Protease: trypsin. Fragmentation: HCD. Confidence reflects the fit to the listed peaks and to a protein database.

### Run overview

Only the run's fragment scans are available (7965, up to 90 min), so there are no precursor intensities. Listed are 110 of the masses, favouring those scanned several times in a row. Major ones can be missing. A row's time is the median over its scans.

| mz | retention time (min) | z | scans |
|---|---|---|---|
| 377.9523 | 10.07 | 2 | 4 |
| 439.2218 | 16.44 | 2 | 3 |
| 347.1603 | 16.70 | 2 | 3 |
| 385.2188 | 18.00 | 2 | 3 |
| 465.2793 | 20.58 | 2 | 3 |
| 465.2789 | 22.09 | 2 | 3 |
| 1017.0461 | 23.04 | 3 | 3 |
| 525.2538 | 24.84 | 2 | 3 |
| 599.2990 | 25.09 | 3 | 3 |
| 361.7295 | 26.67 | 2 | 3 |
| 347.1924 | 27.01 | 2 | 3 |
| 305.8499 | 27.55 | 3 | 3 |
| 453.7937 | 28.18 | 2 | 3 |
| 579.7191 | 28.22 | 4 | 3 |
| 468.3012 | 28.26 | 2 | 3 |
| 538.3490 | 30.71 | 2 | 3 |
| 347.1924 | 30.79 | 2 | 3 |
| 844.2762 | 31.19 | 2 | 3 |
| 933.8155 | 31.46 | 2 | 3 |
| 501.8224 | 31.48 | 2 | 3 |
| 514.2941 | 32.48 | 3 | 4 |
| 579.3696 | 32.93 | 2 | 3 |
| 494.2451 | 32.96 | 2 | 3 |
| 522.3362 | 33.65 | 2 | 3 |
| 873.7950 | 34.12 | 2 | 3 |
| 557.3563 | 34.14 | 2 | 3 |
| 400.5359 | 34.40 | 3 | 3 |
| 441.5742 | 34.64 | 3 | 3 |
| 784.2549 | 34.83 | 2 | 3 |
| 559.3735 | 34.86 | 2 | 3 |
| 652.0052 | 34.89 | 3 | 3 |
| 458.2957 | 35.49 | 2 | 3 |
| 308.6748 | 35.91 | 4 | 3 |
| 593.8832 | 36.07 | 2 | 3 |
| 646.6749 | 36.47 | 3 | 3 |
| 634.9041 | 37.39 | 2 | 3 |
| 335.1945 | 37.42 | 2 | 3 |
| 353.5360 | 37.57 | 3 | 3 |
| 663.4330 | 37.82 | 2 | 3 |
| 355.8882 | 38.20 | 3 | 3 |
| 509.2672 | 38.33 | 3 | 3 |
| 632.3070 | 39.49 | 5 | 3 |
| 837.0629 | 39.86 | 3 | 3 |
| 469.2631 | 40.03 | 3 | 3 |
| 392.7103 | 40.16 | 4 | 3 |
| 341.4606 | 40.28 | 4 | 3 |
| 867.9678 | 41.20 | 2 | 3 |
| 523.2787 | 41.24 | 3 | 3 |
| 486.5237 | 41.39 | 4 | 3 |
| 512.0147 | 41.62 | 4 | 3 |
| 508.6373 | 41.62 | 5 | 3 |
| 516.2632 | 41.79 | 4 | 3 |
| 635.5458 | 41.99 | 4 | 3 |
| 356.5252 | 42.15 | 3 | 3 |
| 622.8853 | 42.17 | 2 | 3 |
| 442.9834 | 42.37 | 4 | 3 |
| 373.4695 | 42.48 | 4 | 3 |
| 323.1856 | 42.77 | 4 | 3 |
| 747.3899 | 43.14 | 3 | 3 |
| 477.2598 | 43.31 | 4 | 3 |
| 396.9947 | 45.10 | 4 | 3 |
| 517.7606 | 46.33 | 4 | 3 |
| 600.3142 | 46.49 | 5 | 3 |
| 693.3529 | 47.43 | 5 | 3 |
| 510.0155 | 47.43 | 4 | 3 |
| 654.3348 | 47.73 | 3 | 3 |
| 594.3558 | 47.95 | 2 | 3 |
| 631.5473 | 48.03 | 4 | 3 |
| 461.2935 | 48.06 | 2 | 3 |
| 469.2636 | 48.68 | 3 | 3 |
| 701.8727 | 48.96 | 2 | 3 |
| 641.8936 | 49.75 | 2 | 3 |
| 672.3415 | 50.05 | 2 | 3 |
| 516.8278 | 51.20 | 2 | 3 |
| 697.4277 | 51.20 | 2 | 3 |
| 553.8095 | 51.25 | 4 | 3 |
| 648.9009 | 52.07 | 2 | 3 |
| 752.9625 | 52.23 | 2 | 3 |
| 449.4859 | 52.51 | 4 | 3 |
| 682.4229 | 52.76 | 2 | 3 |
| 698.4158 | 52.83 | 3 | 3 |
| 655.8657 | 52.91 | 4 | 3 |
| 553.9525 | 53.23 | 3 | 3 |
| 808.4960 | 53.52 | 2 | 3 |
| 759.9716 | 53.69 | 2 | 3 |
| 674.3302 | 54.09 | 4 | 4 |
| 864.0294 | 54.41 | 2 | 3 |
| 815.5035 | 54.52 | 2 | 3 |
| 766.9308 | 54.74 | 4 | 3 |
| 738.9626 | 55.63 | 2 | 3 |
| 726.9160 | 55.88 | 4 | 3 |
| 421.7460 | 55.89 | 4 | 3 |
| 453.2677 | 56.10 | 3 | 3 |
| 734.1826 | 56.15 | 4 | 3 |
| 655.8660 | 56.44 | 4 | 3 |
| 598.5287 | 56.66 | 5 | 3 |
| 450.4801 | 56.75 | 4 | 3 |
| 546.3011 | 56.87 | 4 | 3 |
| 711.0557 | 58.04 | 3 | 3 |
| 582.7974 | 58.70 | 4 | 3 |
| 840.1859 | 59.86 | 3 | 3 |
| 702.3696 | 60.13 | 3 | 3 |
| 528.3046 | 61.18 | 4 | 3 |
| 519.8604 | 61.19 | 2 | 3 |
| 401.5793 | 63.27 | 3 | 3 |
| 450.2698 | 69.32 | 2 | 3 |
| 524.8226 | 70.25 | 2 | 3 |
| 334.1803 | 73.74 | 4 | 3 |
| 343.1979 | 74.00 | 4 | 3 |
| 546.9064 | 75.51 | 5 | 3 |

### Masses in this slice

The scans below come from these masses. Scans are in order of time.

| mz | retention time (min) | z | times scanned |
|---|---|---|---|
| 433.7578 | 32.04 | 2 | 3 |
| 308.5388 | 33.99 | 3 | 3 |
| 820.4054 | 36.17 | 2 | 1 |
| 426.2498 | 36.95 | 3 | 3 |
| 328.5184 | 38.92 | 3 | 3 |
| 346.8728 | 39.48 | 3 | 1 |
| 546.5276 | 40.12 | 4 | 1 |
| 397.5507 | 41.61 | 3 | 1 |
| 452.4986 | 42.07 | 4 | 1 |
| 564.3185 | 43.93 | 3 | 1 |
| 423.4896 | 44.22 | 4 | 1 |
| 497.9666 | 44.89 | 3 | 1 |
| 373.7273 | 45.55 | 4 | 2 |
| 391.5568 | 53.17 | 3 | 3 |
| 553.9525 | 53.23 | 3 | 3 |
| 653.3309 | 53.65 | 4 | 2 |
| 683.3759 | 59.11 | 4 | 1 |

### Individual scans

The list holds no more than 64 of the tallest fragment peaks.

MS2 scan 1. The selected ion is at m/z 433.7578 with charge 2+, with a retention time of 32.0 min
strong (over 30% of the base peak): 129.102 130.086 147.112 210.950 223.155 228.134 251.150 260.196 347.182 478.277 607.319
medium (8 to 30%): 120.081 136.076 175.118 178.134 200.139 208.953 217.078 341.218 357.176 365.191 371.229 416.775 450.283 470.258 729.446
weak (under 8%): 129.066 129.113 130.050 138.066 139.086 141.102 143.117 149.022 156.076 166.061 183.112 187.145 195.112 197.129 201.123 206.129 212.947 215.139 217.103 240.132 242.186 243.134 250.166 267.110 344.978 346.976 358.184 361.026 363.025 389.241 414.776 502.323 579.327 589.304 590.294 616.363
Shortlist:
1. HLNIEIK, probability 99%
Peak annotations:
mz,ion
129.102,y1-H2O
130.086,y1-NH3
147.112,y1
200.139,int(LN-CO)
215.139,int(IE-CO)
223.155,a2
228.134,int(LN)
242.186,y2-H2O
243.134,int(IE)
251.150,b2
260.196,y2
341.218,int(LNI)
347.182,b3-H2O
357.176,int(NIE)
365.191,b3
371.229,y3-H2O
389.241,y3
450.283,a4
470.258,int(LNIE)
478.277,b4
502.323,y4
579.327,a5
589.304,b5-H2O
590.294,b5-NH3
607.319,b5
616.363,y5
729.446,y6

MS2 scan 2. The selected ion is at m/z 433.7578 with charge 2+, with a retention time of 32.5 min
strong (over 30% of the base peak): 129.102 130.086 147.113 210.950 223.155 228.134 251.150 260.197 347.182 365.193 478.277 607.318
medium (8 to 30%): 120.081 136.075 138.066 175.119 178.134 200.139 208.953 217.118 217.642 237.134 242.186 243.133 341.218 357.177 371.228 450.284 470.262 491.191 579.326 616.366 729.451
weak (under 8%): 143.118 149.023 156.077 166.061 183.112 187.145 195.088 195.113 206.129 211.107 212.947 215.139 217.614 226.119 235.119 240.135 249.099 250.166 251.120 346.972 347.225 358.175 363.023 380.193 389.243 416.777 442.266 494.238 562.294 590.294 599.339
Same precursor as scan 1. Recurring here: that scan's b3, b4, b5, y1, y2, y3, y5 and y6.
Shortlist:
1. HLNIEIK, probability 99%
Peak annotations:
mz,ion
129.102,y1-H2O
130.086,y1-NH3
147.113,y1
200.139,int(LN-CO)
215.139,int(IE-CO)
223.155,a2
228.134,int(LN)
242.186,y2-H2O
243.133,int(IE)
251.150,b2
260.197,y2
341.218,int(LNI)
347.182,b3-H2O
357.177,int(NIE)
365.193,b3
371.228,y3-H2O
389.243,y3
450.284,a4
470.262,int(LNIE)
478.277,b4
579.326,a5
590.294,b5-NH3
599.339,y5-NH3
607.318,b5
616.366,y5
729.451,y6

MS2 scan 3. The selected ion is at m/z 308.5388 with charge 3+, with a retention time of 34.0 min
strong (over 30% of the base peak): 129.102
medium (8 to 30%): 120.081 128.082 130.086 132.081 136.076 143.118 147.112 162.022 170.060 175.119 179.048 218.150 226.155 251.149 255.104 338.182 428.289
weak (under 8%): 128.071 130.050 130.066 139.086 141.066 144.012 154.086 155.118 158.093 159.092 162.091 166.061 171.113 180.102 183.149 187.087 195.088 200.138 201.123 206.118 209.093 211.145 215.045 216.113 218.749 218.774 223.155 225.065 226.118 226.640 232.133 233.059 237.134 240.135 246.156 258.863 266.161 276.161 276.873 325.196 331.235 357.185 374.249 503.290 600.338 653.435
Shortlist: no reliable match

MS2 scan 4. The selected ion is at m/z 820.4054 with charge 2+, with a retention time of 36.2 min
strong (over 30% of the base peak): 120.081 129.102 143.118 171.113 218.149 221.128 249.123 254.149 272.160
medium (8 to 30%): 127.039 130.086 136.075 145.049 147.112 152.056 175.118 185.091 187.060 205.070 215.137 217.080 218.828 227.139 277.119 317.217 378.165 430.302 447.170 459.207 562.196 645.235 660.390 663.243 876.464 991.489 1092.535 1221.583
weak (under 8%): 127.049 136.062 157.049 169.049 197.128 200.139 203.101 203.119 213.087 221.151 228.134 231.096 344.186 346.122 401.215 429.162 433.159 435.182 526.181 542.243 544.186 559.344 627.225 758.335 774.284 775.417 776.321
Shortlist:
1. GITFETDTDTEIVAK, probability 99%
Peak annotations:
mz,ion
120.081,Imm-F
129.102,y1-H2O
130.086,y1-NH3
143.118,a2
147.112,y1
171.113,b2
197.128,int(IT-H2O)
200.139,y2-H2O
203.101,int(ET-CO)
213.087,int(ET-H2O)
215.137,int(IT)
217.080,int(TD)
218.149,y2
221.128,int(TF-CO)
231.096,int(ET)
249.123,int(TF)
254.149,b3-H2O
272.160,b3
277.119,int(FE)
317.217,y3
346.122,int(ETD)
378.165,int(TFE)
401.215,b4-H2O
430.302,y4
433.159,int(TDTD)
447.170,int(ETDT)
459.207,int(DTEI)
559.344,y5
660.390,y6
775.417,y7
876.464,y8
991.489,y9
1092.535,y10
1221.583,y11

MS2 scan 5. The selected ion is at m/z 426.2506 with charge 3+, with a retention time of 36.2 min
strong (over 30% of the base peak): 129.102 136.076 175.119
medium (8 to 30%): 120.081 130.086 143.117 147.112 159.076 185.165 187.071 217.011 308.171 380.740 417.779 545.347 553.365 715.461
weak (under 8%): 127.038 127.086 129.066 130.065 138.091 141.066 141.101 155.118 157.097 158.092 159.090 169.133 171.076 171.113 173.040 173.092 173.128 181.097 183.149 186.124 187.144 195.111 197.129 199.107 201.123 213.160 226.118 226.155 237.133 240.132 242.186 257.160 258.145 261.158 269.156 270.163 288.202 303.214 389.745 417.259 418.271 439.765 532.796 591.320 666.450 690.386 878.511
Shortlist:
1. LVGEYGLKNKR, probability 99%
Peak annotations:
mz,ion
136.076,Imm-Y
158.092,y1-NH3
175.119,y1
185.165,a2
213.160,b2
242.186,a3
303.214,y2
417.259,y3
439.765,y7++
532.796,y9++
545.347,y4
715.461,y6
878.511,y7

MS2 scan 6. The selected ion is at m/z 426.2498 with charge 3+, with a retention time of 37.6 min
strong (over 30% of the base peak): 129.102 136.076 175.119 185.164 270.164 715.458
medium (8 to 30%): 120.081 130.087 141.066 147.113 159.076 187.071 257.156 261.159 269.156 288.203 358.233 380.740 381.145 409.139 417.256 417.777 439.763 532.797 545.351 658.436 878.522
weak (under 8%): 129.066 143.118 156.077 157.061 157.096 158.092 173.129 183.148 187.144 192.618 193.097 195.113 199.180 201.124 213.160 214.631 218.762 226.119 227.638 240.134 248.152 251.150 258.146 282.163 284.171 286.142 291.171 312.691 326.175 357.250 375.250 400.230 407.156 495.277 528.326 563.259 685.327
The same precursor as scan 5. Recurring here: scan 5's b2, y1, y3, y4, y6, y7, y7++ and y9++.
Shortlist:
1. LVGEYGLKNKR, probability 99%
Peak annotations:
mz,ion
129.102,int(VG-CO)
136.076,Imm-Y
157.096,int(VG)
158.092,y1-NH3
159.076,int(GE-CO)
175.119,y1
185.164,a2
187.071,int(GE)
213.160,b2
286.142,int(VGE)
358.233,y6++
400.230,y3-NH3
407.156,int(GEYG)
417.256,y3
439.763,y7++
495.277,y8-H2O++
528.326,y4-NH3
532.797,y9++
545.351,y4
658.436,y5
715.458,y6
878.522,y7

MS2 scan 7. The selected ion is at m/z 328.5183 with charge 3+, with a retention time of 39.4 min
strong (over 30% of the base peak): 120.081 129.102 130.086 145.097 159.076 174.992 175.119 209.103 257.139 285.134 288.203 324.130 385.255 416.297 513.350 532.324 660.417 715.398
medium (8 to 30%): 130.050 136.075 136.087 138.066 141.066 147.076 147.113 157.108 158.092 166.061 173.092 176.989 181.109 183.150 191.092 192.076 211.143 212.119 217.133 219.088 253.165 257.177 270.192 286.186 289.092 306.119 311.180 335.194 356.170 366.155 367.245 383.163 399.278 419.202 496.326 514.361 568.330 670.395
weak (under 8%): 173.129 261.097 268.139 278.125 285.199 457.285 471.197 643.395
Shortlist:
1. DAHFPLRK, probability 75%
Peak annotations:
mz,ion
120.081,Imm-F
129.102,y1-H2O
130.086,y1-NH3
147.113,y1
159.076,a2
257.177,y4++
286.186,y2-NH3
306.119,b3-H2O
324.130,b3
356.170,int(AHF)
367.245,int(PLR)
416.297,y3
471.197,b4
496.326,y4-NH3
513.350,y4
643.395,y5-NH3
660.417,y5

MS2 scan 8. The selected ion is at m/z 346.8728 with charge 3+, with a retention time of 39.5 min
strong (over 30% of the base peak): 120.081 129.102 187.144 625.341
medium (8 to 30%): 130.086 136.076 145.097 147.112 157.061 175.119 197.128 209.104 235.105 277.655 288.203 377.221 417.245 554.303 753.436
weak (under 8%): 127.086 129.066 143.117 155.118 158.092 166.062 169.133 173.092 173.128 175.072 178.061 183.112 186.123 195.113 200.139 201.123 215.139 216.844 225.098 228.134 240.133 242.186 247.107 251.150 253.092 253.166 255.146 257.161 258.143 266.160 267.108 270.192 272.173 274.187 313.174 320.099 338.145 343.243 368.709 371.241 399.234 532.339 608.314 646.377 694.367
Shortlist:
1. ATIKAHELR, probability 99%
Peak annotations:
mz,ion
145.097,a2
158.092,y1-NH3
173.092,b2
175.119,y1
270.192,y2-H2O
277.655,y4++
288.203,y2
313.174,y5++
338.145,int(AHE)
368.709,y6-NH3++
377.221,y6++
399.234,y3-H2O
417.245,y3
554.303,y4
608.314,y5-NH3
625.341,y5
753.436,y6

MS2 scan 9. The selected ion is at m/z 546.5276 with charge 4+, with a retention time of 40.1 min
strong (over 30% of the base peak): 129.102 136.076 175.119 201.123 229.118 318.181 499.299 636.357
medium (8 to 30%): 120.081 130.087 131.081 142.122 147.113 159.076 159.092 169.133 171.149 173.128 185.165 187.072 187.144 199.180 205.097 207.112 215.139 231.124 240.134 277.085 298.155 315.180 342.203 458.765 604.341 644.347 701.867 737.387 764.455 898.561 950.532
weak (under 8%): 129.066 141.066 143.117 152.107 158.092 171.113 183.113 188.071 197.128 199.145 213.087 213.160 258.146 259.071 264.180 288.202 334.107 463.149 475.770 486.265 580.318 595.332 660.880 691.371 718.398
Shortlist:
1. LTGEM[Oxidation]EADIGTVWKHPNLR, probability 99%
Peak annotations:
mz,ion
158.092,y1-NH3
159.092,Imm-W
175.119,y1
187.144,a2
197.128,b2-H2O
215.139,b2
240.134,int(GTV-H2O)
258.146,int(GTV)
288.202,y2
334.107,int(GEM[Oxidation])
463.149,int(GEM[Oxidation]E)
475.770,y7++
499.299,y4
595.332,y10-H2O++
604.341,y10++
636.357,y5
660.880,y11++
718.398,y12++
764.455,y6
950.532,y7

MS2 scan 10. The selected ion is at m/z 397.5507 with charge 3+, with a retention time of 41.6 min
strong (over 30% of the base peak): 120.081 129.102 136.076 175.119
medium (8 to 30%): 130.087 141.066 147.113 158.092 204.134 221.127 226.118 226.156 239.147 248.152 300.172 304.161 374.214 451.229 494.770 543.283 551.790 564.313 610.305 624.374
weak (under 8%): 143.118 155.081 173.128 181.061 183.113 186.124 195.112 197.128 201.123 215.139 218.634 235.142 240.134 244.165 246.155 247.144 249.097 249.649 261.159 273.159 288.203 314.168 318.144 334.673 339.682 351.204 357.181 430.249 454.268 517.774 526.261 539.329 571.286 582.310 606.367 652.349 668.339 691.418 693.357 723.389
Shortlist:
1. ANRREIFER, probability 99%
Peak annotations:
mz,ion
120.081,Imm-F
158.092,a2
175.119,y1
226.118,y3++
249.649,b4++
304.161,y2
314.168,b5++
451.229,y3
494.770,y7-NH3++
551.790,y8-NH3++
564.313,y4
610.305,b5-NH3
693.357,y5
723.389,b6-NH3

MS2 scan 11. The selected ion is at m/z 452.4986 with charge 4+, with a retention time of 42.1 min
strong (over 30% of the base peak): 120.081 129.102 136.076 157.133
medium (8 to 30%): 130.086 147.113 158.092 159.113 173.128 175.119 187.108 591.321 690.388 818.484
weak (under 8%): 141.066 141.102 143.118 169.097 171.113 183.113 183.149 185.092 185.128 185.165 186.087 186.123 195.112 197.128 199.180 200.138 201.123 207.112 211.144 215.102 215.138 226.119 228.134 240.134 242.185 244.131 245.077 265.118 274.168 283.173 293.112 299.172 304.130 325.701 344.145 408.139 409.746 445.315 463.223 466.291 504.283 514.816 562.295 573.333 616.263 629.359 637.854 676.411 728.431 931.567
Shortlist:
1. ALNAYEDVLKVSNSRK, probability 99%
Peak annotations:
mz,ion
129.102,y1-H2O
130.086,y1-NH3
136.076,Imm-Y
147.113,y1
157.133,a2
185.128,b2
244.131,y4-NH3++
299.172,b3
344.145,int(EDV)
408.139,int(YED)
409.746,y7++
466.291,y8++
504.283,y4
573.333,y10++
591.321,y5
637.854,y11++
690.388,y6
818.484,y7
931.567,y8

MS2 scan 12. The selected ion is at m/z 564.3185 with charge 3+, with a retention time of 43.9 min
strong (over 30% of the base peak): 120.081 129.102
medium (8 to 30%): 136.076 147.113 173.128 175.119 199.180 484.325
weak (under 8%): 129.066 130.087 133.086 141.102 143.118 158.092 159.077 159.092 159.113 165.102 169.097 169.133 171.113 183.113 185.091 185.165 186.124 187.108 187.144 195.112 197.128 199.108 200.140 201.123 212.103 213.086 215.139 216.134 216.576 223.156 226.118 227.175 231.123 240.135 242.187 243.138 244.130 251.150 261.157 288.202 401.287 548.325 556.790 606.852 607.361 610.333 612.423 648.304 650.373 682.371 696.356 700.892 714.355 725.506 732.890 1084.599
Shortlist:
1. LLTSKDDELKM[Oxidation]IIR, probability 90%
Peak annotations:
mz,ion
158.092,y1-NH3
175.119,y1
199.180,a2
227.175,b2
288.202,y2
401.287,y3
484.325,y4-CH4SO
548.325,y4
612.423,y5-CH4SO
682.371,y11++
700.892,y12-CH4SO++
725.506,y6-CH4SO
732.890,y12++
1084.599,y9-CH4SO

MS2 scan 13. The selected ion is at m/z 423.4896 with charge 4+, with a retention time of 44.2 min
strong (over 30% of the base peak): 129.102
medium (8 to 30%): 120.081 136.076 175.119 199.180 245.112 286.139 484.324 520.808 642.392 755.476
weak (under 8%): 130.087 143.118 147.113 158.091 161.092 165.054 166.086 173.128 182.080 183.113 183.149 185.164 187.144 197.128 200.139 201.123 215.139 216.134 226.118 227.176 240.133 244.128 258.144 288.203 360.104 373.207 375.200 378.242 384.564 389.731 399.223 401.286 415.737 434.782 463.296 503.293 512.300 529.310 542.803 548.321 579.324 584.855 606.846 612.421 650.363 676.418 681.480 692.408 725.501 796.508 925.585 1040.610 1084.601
Same neutral mass as scan 12, in a different charge state and at about the same time. Recurring here: that scan's b2, y1, y2, y3 and y4.
Shortlist:
1. LLTSKDDELKM[Oxidation]IIR, probability 90%
Peak annotations:
mz,ion
158.091,y1-NH3
175.119,y1
199.180,a2
227.176,b2
288.203,y2
401.286,y3
484.324,y4-CH4SO
548.321,y4
612.421,y5-CH4SO
676.418,y5
725.501,y6-CH4SO
1084.601,y9-CH4SO

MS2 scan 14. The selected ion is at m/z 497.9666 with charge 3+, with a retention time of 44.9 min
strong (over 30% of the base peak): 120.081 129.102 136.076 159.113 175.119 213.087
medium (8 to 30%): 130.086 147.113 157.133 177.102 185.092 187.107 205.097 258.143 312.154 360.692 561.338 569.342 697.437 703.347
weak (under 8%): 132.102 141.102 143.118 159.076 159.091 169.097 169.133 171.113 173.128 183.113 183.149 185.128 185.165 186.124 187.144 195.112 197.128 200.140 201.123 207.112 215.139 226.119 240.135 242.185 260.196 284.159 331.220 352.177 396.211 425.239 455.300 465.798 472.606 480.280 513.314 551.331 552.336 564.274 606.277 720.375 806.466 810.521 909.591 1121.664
Shortlist:
1. SVAIPDVLKAHTIK, probability 99%
Peak annotations:
mz,ion
129.102,y1-H2O
130.086,y1-NH3
147.113,y1
159.113,a2
169.097,b2-H2O
187.107,b2
240.135,b3-H2O
242.185,y2-H2O
258.143,b3
260.196,y2
312.154,int(PDV)
425.239,int(IPDV)
455.300,y8++
551.331,y5-H2O
552.336,y10-H2O++
561.338,y10++
569.342,y5
697.437,y6
810.521,y7
909.591,y8
1121.664,y10

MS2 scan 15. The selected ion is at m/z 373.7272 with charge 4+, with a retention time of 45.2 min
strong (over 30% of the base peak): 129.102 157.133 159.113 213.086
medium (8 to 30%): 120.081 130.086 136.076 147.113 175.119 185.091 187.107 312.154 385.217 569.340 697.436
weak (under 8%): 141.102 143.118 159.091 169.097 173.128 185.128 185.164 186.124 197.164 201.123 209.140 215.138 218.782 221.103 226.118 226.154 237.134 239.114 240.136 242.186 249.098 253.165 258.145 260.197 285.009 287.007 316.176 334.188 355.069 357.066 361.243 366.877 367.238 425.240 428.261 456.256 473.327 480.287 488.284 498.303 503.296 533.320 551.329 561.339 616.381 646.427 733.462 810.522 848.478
Same neutral mass as scan 14, at another charge and at about the same time. Recurring here: scan 14's b2, b3, y1, y2, y5, y6, y7 and y10++.
Shortlist:
1. SVAIPDVLKAHTIK, probability 99%
Peak annotations:
mz,ion
129.102,y1-H2O
130.086,y1-NH3
147.113,y1
159.113,a2
169.097,b2-H2O
187.107,b2
240.136,b3-H2O
242.186,y2-H2O
258.145,b3
260.197,y2
312.154,int(PDV)
361.243,y3
425.240,int(IPDV)
480.287,y4-H2O
498.303,y4
551.329,y5-H2O
561.339,y10++
569.340,y5
697.436,y6
810.522,y7

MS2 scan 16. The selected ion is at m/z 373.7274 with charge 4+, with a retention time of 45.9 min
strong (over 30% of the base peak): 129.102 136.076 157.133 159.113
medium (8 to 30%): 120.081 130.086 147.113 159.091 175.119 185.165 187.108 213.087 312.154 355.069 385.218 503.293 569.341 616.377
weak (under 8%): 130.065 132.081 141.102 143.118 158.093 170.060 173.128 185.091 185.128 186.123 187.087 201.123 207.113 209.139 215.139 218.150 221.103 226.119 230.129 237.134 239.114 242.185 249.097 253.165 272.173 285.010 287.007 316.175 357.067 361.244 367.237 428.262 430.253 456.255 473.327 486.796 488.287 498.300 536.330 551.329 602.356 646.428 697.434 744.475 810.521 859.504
Same precursor as scan 15. Shared peaks include that scan's b2, y1, y3, y4, y5, y6 and y7.
Shortlist:
1. SVAIPDVLKAHTIK, probability 99%
Peak annotations:
mz,ion
129.102,y1-H2O
130.086,y1-NH3
147.113,y1
159.113,a2
187.108,b2
242.185,y2-H2O
312.154,int(PDV)
361.244,y3
498.300,y4
551.329,y5-H2O
569.341,y5
697.434,y6
810.521,y7

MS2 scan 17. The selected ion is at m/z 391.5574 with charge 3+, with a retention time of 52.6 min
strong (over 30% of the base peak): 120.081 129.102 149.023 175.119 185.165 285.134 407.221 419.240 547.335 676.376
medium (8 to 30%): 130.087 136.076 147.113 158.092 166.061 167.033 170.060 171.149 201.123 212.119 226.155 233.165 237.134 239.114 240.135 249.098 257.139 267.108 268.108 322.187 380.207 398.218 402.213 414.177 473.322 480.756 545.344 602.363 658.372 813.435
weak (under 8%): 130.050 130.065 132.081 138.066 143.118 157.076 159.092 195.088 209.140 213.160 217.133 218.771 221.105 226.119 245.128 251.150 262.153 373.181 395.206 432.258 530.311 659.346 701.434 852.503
Shortlist:
1. VLFHEKPFR, probability 99%
Peak annotations:
mz,ion
120.081,Imm-F
158.092,y1-NH3
175.119,y1
185.165,a2
213.160,b2
217.133,int(PF-CO)
226.155,int(KP)
239.114,int(HE-CO)
245.128,int(PF)
249.098,int(HE-H2O)
257.139,int(FH-CO)
267.108,int(HE)
285.134,int(FH)
322.187,y2
395.206,int(HEK)
398.218,y6-H2O++
402.213,y3-NH3
407.221,y6++
414.177,int(FHE)
419.240,y3
480.756,y7++
530.311,y4-NH3
547.335,y4
658.372,y5-H2O
659.346,y5-NH3
676.376,y5
813.435,y6

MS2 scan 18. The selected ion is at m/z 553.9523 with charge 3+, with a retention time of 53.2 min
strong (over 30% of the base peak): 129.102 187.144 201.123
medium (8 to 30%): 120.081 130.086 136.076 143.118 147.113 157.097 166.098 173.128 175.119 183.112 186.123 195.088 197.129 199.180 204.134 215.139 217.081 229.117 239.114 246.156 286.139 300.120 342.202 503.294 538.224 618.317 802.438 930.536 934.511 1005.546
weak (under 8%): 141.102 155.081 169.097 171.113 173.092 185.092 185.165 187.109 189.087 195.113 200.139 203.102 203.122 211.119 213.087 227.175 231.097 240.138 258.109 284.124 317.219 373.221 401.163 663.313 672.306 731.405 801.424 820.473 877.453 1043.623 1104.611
Shortlist:
1. HTDTTVANFRAELGK, probability 99%
Peak annotations:
mz,ion
120.081,Imm-F
129.102,y1-H2O
130.086,y1-NH3
147.113,y1
186.123,y2-H2O
187.109,y2-NH3
204.134,y2
211.119,a2
239.114,b2
317.219,y3
538.224,b5-H2O
663.313,b12-H2O++
820.473,y7
934.511,y8
1005.546,y9
1104.611,y10

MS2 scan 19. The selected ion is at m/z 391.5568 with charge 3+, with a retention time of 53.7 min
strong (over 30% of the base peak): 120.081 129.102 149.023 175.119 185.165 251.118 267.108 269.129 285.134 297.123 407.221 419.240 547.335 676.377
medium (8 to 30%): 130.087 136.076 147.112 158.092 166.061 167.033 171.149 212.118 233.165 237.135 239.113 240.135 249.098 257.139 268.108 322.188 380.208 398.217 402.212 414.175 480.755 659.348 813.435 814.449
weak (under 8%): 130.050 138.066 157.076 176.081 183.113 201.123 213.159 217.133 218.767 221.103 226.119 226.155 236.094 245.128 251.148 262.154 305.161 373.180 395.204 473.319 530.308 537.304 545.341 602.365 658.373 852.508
Same precursor as scan 17. Shared peaks include scan 17's y1, y2, y3, y4, y5, y6, y6++ and y7++.
Shortlist:
1. VLFHEKPFR, probability 99%
Peak annotations:
mz,ion
120.081,Imm-F
158.092,y1-NH3
175.119,y1
185.165,a2
213.159,b2
305.161,y2-NH3
322.188,y2
395.204,int(HEK)
398.217,y6-H2O++
402.212,y3-NH3
407.221,y6++
414.175,int(FHE)
419.240,y3
480.755,y7++
530.308,y4-NH3
547.335,y4
658.373,y5-H2O
659.348,y5-NH3
676.377,y5
813.435,y6

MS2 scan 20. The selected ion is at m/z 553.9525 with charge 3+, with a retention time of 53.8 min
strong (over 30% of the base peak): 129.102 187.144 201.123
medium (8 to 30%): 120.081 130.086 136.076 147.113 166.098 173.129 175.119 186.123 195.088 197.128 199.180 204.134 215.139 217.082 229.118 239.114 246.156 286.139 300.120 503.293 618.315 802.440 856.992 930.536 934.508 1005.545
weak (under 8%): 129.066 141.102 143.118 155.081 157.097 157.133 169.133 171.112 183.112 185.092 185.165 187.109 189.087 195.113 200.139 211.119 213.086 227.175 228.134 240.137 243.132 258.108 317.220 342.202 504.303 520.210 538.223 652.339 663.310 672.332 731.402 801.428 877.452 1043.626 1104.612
The same precursor as scan 18. Shared peaks include scan 18's b2, y1, y2, y3, y8, y9 and y10.
Shortlist:
1. HTDTTVANFRAELGK, probability 99%
Peak annotations:
mz,ion
120.081,Imm-F
129.102,y1-H2O
130.086,y1-NH3
147.113,y1
186.123,y2-H2O
187.109,y2-NH3
204.134,y2
211.119,a2
239.114,b2
317.220,y3
538.223,b5-H2O
663.310,b12-H2O++
934.508,y8
1005.545,y9
1104.612,y10

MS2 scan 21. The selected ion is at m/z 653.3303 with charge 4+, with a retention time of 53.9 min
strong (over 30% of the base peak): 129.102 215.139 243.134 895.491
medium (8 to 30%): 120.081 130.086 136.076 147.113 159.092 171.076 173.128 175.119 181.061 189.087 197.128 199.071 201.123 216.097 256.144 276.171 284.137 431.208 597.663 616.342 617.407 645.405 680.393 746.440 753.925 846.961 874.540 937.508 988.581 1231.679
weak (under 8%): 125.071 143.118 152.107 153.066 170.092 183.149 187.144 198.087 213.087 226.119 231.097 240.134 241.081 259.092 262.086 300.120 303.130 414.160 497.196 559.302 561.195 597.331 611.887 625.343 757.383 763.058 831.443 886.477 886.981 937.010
Shortlist:
1. TIMENRGVSYGGGGDAGAVTVPNFIK, probability 60%
Peak annotations:
mz,ion
120.081,Imm-F
129.102,y1-H2O
130.086,y1-NH3
136.076,Imm-Y
147.113,y1
187.144,a2
197.128,b2-H2O
215.139,b2
616.342,y12++
988.581,y9

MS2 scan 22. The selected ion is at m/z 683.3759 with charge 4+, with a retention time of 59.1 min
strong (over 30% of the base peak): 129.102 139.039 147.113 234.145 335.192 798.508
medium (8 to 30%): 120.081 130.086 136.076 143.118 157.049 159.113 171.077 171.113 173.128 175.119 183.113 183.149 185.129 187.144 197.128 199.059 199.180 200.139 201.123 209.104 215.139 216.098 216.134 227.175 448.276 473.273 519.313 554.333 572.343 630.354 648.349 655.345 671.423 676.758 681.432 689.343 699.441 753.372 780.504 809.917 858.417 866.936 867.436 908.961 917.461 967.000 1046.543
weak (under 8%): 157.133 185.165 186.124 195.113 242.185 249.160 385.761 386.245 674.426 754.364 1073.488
Shortlist:
1. ILKGLSSVVTNLQDRTDELEALTSK, probability 99%
Peak annotations:
mz,ion
129.102,y1-H2O
130.086,y1-NH3
143.118,int(GL-CO)
147.113,y1
157.133,int(AL-CO)
171.113,int(GL)
173.128,int(LS-CO)
183.113,int(LS-H2O)
185.129,int(AL)
186.124,int(KG)
187.144,int(LT-CO)
197.128,int(LT-H2O)
199.180,a2
201.123,int(LS)
215.139,int(LT)
216.098,int(TN)
216.134,y2-H2O
227.175,b2
234.145,y2
242.185,int(LK)
335.192,y3
448.276,y4
519.313,y5
681.432,b7-H2O
689.343,y12++
699.441,b7
753.372,y13++
780.504,b8-H2O
798.508,b8
809.917,y14++
866.936,y15++
867.436,y15++ iso1
917.461,y16++
967.000,y17++

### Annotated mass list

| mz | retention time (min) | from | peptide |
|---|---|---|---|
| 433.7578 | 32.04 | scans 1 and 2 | HLNIEIK |
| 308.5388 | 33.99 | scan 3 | unlabelled |
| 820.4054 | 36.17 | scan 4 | GITFETDTDTEIVAK |
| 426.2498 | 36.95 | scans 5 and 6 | LVGEYGLKNKR |
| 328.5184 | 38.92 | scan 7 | DAHFPLRK (uncertain) |
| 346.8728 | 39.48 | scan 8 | ATIKAHELR |
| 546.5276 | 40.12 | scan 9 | LTGEM[Oxidation]EADIGTVWKHPNLR |
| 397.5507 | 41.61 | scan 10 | ANRREIFER |
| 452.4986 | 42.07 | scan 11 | ALNAYEDVLKVSNSRK |
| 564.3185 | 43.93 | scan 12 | LLTSKDDELKM[Oxidation]IIR |
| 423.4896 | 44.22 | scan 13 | LLTSKDDELKM[Oxidation]IIR |
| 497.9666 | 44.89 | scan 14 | SVAIPDVLKAHTIK |
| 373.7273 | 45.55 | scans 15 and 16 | SVAIPDVLKAHTIK |
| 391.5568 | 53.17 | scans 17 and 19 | VLFHEKPFR |
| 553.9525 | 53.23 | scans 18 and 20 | HTDTTVANFRAELGK |
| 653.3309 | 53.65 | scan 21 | TIMENRGVSYGGGGDAGAVTVPNFIK (uncertain) |
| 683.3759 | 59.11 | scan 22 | ILKGLSSVVTNLQDRTDELEALTSK |